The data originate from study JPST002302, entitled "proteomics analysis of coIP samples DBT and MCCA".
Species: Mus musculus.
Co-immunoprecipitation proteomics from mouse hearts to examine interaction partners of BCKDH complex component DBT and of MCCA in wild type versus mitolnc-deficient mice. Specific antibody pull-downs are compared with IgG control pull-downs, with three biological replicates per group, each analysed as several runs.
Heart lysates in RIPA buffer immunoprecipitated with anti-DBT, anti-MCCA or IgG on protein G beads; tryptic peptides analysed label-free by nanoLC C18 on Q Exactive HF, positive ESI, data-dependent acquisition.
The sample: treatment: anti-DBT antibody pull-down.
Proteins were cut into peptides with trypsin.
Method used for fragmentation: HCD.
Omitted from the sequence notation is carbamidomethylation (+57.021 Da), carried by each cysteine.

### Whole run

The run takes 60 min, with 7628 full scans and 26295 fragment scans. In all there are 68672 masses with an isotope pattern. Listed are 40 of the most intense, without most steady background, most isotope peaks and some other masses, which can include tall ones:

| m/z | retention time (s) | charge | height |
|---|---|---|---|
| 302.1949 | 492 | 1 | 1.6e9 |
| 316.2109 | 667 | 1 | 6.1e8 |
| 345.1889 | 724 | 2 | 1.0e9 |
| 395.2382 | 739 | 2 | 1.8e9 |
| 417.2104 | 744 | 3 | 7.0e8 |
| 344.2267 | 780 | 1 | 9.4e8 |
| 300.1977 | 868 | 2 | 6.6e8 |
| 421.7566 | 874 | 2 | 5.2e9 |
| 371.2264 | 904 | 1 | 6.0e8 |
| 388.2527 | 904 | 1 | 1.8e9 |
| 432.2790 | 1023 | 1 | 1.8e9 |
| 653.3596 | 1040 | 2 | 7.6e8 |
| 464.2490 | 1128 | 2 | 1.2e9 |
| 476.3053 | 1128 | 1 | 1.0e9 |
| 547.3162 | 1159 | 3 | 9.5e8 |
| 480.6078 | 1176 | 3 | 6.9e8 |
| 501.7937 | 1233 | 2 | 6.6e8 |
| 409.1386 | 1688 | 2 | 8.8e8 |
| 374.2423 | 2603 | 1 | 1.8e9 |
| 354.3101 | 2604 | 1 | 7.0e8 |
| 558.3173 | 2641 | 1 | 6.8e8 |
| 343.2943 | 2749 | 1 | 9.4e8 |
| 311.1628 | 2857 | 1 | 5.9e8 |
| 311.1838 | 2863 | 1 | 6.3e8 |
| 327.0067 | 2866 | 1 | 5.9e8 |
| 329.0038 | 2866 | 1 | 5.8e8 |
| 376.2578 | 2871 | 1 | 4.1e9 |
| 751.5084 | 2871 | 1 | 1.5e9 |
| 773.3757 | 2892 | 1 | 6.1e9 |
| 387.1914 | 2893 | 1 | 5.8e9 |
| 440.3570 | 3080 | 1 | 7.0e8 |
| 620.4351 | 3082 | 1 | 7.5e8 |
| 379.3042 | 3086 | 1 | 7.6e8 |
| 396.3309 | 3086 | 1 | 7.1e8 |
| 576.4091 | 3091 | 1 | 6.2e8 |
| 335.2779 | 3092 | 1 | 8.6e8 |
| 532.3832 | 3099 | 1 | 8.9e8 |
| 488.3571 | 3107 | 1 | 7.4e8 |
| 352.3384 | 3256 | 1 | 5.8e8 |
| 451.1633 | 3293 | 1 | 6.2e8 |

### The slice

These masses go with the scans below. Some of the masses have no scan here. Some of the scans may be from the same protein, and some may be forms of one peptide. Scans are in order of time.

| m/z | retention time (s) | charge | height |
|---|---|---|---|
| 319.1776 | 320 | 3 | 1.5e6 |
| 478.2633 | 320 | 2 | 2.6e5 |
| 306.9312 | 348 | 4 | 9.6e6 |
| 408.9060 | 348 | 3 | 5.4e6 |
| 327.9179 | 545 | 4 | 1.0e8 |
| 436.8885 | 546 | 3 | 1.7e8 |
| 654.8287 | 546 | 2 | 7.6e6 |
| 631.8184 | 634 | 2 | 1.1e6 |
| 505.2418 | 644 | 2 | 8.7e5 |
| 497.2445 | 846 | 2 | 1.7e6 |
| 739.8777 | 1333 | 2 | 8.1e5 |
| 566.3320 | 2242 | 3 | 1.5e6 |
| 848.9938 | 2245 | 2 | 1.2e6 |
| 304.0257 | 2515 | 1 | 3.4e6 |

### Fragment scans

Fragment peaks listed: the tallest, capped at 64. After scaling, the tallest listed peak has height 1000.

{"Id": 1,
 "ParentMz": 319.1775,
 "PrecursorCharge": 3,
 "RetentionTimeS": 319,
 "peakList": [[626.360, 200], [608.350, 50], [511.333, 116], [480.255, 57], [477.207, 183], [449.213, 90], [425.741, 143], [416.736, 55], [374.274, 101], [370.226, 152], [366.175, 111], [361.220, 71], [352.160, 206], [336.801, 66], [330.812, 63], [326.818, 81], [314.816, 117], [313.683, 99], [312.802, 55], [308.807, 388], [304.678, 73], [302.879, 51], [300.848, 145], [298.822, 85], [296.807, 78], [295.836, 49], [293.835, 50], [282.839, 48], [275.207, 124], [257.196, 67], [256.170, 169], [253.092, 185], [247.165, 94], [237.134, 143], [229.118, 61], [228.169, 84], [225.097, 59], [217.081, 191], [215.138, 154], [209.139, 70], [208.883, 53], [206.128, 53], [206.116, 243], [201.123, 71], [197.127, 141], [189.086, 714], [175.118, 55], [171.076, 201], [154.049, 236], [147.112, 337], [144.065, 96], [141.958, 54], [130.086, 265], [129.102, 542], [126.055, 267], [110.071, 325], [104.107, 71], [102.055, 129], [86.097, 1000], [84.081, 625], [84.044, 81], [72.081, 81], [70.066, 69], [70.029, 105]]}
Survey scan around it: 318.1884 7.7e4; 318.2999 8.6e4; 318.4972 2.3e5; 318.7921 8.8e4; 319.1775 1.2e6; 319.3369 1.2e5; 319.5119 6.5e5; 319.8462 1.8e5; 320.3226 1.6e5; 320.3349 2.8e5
Peptide matches: {"SEIDHVKK": "99%"}
From: Keratin, type II cytoskeletal 6A (KRT6A, P02538, Homo sapiens) (or a close relative), a common contaminant
Assignments:
147.112 → y1
275.207 → y2
374.274 → y3
511.333 → y4
256.170 → y4(2+)
626.360 → y5
313.683 → y5(2+)
370.226 → y6(2+)
217.081 → b2
129.102 → y1-18
130.086 → y1-17
257.196 → y2-18
608.350 → y5-18
304.678 → y5-18(2+)
361.220 → y6-18(2+)
425.741 → y7-18(2+)
189.086 → a2
201.123 → internal ID-28
209.139 → internal HV-28
225.097 → internal DH-28
228.169 → internal VK
229.118 → internal ID
237.134 → internal HV
253.092 → internal DH
352.160 → internal DHV
366.175 → internal IDH
480.255 → internal DHVK
72.081 → imm V
84.044 → imm E-18
84.081 → imm K-17
86.097 → imm L/I
102.055 → imm E
110.071 → imm H

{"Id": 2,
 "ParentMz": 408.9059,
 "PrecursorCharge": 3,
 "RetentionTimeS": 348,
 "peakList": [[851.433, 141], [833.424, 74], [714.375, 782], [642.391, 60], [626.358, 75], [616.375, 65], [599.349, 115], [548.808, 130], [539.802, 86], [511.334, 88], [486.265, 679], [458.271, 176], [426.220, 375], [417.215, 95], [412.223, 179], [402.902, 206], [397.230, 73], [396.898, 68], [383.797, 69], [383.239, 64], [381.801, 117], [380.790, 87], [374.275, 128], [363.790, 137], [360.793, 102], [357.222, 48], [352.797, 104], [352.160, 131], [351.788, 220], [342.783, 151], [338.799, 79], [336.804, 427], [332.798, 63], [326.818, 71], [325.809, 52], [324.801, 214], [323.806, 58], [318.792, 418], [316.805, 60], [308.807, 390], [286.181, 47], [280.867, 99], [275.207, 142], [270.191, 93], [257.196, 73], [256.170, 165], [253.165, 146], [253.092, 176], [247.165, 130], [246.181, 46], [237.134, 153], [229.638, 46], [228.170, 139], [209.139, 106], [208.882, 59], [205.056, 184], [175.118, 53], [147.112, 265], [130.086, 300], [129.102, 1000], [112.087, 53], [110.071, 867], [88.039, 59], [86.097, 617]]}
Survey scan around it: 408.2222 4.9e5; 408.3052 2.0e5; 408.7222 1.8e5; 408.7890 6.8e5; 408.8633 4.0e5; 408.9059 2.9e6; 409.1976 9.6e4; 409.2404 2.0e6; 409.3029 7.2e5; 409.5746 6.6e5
Against scan 1, the neutral mass is about 269.19 Da heavier. Shared peaks include that scan's y1, y2, y3, y4, y4(2+) and y5. Moved by the same mass: that scan's b2 to 486.265 (b4 here).
Peptide matches: {"LRSEIDHVKK": "99%"}
From: Keratin, type II cytoskeletal 6A (KRT6A, P02538, Homo sapiens) (or a close relative), a common contaminant
Assignments:
147.112 → y1
275.207 → y2
374.275 → y3
511.334 → y4
256.170 → y4(2+)
626.358 → y5
270.191 → b2
357.222 → b3
486.265 → b4
599.349 → b5
714.375 → b6
851.433 → b7
426.220 → b7(2+)
539.802 → b9(2+)
129.102 → y1-18
130.086 → y1-17
257.196 → y2-18
253.165 → b2-17
833.424 → b7-18
417.215 → b7-18(2+)
458.271 → a4
402.902 → prec-18(3+)
209.139 → internal HV-28
228.170 → internal VK
237.134 → internal HV
253.092 → internal DH
352.160 → internal DHV
86.097 → imm L/I
88.039 → imm D
110.071 → imm H
112.087 → imm R-17

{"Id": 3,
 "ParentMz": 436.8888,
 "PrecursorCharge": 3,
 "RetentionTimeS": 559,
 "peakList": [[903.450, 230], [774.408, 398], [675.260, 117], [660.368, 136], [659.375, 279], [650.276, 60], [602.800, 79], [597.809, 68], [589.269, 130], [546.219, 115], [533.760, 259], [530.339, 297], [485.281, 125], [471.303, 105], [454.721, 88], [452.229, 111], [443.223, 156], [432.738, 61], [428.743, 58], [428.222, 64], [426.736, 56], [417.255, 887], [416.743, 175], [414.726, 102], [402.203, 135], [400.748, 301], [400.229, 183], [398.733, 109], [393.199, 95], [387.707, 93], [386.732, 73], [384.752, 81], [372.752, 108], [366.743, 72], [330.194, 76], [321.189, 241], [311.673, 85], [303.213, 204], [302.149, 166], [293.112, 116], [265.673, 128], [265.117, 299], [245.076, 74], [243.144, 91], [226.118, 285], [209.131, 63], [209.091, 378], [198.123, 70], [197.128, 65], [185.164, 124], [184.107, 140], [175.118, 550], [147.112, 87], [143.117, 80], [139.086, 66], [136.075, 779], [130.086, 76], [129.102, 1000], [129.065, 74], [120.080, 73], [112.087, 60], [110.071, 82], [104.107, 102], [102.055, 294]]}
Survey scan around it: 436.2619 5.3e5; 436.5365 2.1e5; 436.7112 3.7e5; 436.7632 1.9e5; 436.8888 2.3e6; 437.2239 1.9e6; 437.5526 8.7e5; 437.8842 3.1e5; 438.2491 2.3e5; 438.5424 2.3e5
Peptide matches: {"NKYEDEINKR": "99%"}
From: Keratin, type II cytoskeletal 1 (KRT1, P04264, Homo sapiens) (or a close relative), a common contaminant
Assignments:
175.118 → y1
303.213 → y2
417.255 → y3
209.131 → y3(2+)
530.339 → y4
265.673 → y4(2+)
659.375 → y5
330.194 → y5(2+)
774.408 → y6
387.707 → y6(2+)
903.450 → y7
452.229 → y7(2+)
533.760 → y8(2+)
597.809 → y9(2+)
243.144 → b2
650.276 → b5
400.229 → y3-17
321.189 → y5-18(2+)
443.223 → y7-18(2+)
226.118 → b2-17
245.076 → internal ED
265.117 → internal YE-28
293.112 → internal YE
102.055 → imm E
112.087 → imm R-17
136.075 → imm Y

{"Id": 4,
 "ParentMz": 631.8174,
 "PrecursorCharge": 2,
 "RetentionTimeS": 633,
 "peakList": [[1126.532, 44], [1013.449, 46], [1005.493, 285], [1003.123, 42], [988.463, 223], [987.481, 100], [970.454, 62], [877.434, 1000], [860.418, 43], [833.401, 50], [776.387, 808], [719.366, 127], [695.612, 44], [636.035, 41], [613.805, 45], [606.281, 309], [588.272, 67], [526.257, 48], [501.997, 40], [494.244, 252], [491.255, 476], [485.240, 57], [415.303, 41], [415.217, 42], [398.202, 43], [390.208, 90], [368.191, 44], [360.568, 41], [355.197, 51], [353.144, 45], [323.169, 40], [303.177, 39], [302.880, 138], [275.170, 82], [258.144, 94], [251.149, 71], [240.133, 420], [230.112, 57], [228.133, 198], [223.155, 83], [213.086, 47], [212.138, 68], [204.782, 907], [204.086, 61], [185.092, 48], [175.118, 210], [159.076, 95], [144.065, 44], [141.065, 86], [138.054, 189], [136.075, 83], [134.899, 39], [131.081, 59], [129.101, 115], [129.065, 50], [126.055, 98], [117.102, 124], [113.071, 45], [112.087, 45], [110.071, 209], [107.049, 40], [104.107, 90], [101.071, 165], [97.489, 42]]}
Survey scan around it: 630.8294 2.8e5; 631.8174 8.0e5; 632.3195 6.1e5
Peptide matches: {"GTVQTGLDTSQR": "99%"}
From: Perilipin-4 (Plin4, O88492)
Assignments:
175.118 → y1
303.177 → y2
390.208 → y3
491.255 → y4
606.281 → y5
719.366 → y6
776.387 → y7
877.434 → y8
1005.493 → y9
159.076 → b2
258.144 → b3
588.272 → y5-18
987.481 → y9-18
988.463 → y9-17
494.244 → y9-18(2+)
141.065 → b2-18
240.133 → b3-18
368.191 → b4-18
526.257 → b6-18
131.081 → a2
228.133 → internal VQ
230.112 → internal QT
101.071 → imm Q
112.087 → imm R-17

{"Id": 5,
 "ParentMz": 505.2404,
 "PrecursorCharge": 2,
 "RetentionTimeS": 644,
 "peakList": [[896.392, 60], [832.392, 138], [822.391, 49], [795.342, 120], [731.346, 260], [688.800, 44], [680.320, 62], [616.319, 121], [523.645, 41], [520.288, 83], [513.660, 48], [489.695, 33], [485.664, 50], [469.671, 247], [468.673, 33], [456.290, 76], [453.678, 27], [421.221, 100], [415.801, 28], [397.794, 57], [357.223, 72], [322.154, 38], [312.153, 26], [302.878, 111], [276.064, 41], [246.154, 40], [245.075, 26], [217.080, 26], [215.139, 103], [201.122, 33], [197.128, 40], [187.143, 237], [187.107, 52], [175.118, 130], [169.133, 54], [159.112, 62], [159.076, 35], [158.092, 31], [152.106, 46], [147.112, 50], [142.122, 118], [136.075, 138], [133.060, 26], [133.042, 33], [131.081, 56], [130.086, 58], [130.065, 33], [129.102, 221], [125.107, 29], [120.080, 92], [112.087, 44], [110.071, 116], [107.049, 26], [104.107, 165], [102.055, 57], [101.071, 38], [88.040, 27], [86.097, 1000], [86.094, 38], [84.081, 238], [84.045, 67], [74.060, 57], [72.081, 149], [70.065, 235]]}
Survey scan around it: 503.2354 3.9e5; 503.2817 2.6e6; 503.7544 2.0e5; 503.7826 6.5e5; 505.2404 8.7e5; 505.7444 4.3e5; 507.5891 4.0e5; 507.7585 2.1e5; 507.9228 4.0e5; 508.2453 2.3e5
Peptide matches: {"LTDCVVM[+15.9949]R": "99%"}
From: Heterogeneous nuclear ribonucleoproteins A2/B1 (Hnrnpa2b1, O88569) (or a close relative)
Assignments:
175.118 → y1
322.154 → y2
421.221 → y3
520.288 → y4
680.320 → y5
795.342 → y6
896.392 → y7
215.139 → b2
158.092 → y1-17
357.223 → y3-64
456.290 → y4-64
616.319 → y5-64
731.346 → y6-64
832.392 → y7-64
197.128 → b2-18
312.153 → b3-18
187.143 → a2
72.081 → imm V
74.060 → imm T
86.097 → imm L/I
88.040 → imm D
112.087 → imm R-17
133.042 → imm C(cam)

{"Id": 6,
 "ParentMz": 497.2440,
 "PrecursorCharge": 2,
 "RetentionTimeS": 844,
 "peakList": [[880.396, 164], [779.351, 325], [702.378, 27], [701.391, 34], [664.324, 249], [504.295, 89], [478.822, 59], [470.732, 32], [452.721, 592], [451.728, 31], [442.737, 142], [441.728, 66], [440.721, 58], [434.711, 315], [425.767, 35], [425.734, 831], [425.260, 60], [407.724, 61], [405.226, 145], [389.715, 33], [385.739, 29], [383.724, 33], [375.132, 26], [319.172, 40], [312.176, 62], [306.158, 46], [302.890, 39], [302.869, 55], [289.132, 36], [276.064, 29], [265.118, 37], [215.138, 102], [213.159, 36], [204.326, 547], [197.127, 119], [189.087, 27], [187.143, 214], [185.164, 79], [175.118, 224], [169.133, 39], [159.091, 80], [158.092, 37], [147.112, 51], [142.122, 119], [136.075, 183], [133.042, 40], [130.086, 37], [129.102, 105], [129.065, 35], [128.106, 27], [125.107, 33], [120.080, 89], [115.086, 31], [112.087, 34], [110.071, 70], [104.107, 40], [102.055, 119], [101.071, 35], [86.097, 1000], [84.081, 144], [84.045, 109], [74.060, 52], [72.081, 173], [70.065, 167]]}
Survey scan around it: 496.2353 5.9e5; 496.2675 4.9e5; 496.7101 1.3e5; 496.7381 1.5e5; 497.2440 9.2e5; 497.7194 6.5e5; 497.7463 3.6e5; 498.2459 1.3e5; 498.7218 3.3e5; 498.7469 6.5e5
Relative to scan 5, the neutral mass is about 15.99 Da lighter. The peaks in common include that scan's b2 and y1. Moved by the same mass: that scan's y2 to 306.158, y3 to 405.226, y4 to 504.295, y5 to 664.324, y6 to 779.351.
Peptide matches: {"LTDCVVMR": "99%"}
From: Heterogeneous nuclear ribonucleoproteins A2/B1 (Hnrnpa2b1, O88569) (or a close relative)
Assignments:
175.118 → y1
306.158 → y2
405.226 → y3
504.295 → y4
664.324 → y5
779.351 → y6
880.396 → y7
215.138 → b2
158.092 → y1-17
289.132 → y2-17
197.127 → b2-18
187.143 → a2
375.132 → internal DCV
72.081 → imm V
74.060 → imm T
86.097 → imm L/I
112.087 → imm R-17
133.042 → imm C(cam)

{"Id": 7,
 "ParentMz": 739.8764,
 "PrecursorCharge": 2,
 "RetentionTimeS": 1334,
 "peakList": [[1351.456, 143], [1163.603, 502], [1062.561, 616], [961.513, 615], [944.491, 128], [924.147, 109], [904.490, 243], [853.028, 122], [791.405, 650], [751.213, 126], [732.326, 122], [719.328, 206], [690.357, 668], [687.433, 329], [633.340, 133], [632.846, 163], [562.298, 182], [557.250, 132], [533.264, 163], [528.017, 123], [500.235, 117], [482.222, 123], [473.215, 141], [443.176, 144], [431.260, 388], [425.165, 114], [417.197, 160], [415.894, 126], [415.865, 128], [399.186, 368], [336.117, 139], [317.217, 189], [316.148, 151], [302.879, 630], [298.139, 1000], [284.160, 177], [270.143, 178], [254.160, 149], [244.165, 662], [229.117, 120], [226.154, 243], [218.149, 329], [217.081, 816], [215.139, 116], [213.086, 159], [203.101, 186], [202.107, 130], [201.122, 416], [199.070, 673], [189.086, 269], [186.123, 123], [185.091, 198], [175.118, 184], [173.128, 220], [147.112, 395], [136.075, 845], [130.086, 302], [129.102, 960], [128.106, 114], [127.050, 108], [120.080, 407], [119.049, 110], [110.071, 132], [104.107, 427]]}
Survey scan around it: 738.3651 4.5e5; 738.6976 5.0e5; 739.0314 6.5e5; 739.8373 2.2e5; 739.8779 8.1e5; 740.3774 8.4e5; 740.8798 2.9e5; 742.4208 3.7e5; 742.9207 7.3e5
Peptide matches: {"DTVTTGLTGAMNVAK": "99%"}
From: Perilipin-4 (Plin4, O88492)
Assignments:
147.112 → y1
218.149 → y2
317.217 → y3
431.260 → y4
562.298 → y5
633.340 → y6
690.357 → y7
791.405 → y8
904.490 → y9
961.513 → y10
1062.561 → y11
1163.603 → y12
217.081 → b2
316.148 → b3
417.197 → b4
129.102 → y1-18
130.086 → y1-17
201.122 → y2-17
944.491 → y10-17
199.070 → b2-18
298.139 → b3-18
399.186 → b4-18
500.235 → b5-18
557.250 → b6-18
189.086 → a2
185.091 → internal TT-18
203.101 → internal TT
215.139 → internal LT

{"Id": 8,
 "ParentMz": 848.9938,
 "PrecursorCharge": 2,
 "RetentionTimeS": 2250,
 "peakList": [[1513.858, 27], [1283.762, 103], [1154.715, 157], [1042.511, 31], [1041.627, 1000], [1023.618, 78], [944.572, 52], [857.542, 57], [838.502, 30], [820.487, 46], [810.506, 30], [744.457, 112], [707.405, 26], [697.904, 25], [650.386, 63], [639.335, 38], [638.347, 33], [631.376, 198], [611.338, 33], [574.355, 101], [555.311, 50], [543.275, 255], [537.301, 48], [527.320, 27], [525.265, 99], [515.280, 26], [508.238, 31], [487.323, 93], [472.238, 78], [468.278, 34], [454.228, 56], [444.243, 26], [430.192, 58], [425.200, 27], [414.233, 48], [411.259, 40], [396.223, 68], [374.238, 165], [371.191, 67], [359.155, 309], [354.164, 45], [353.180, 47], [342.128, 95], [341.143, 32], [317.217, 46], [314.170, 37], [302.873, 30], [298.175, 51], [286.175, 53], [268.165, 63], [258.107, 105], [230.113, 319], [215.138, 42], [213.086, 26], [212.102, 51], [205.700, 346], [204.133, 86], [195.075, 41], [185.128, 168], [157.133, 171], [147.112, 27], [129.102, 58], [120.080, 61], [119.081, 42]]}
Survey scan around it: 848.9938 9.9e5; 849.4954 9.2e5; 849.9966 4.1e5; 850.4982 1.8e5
Peptide matches: {"AITQELPSLLGSIGLGK": "99%"}
From: Sarcalumenin (Srl, Q7TQ48)
Assignments:
147.112 → y1
204.133 → y2
317.217 → y3
374.238 → y4
487.323 → y5
574.355 → y6
631.376 → y7
744.457 → y8
857.542 → y9
944.572 → y10
1041.627 → y11
1154.715 → y12
1283.762 → y13
185.128 → b2
286.175 → b3
414.233 → b4
543.275 → b5
129.102 → y1-18
1023.618 → y11-18
268.165 → b3-18
396.223 → b4-18
525.265 → b5-18
638.347 → b6-18
639.335 → b6-17
157.133 → a2
515.280 → a5
212.102 → internal TQ-18
215.138 → internal IT
230.113 → internal TQ
258.107 → internal QE
298.175 → internal LPS
341.143 → internal TQE-18
353.180 → internal QEL-18
359.155 → internal TQE
371.191 → internal QEL
411.259 → internal LPSL
468.278 → internal PSLLG
472.238 → internal ITQE
555.311 → internal PSLLGS

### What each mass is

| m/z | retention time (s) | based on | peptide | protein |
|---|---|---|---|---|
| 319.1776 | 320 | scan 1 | SEIDHVKK | KRT6A of Homo sapiens (or a close relative), a contaminant |
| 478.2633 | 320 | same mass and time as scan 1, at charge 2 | SEIDHVKK | KRT6A of Homo sapiens (or a close relative), a contaminant |
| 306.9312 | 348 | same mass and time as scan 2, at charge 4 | LRSEIDHVKK | KRT6A of Homo sapiens (or a close relative), a contaminant |
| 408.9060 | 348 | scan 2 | LRSEIDHVKK | KRT6A of Homo sapiens (or a close relative), a contaminant |
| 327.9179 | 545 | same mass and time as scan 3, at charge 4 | NKYEDEINKR | KRT1 of Homo sapiens (or a close relative), a contaminant |
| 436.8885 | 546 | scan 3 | NKYEDEINKR | KRT1 of Homo sapiens (or a close relative), a contaminant |
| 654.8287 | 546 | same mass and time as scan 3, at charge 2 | NKYEDEINKR | KRT1 of Homo sapiens (or a close relative), a contaminant |
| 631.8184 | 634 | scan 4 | GTVQTGLDTSQR | Plin4 |
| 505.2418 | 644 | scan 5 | LTDCVVM[+15.9949]R | Hnrnpa2b1 (or a close relative) |
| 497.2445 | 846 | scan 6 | LTDCVVMR | Hnrnpa2b1 (or a close relative) |
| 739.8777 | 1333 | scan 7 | DTVTTGLTGAMNVAK | Plin4 |
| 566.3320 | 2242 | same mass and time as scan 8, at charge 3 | AITQELPSLLGSIGLGK | Srl |
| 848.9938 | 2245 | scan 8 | AITQELPSLLGSIGLGK | Srl |
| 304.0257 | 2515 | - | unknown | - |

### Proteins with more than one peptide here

- Scans 1 and 2: 2 peptides of Keratin, type II cytoskeletal 6A (KRT6A, P02538, Homo sapiens), a common contaminant. These scans cover residues 391-400 of its 564 residues. Each could also come from a close relative.
- Scans 4 and 7: 2 peptides of Perilipin-4 (Plin4, O88492). These scans cover residues 264-278 and 774-785 of its 1403 residues.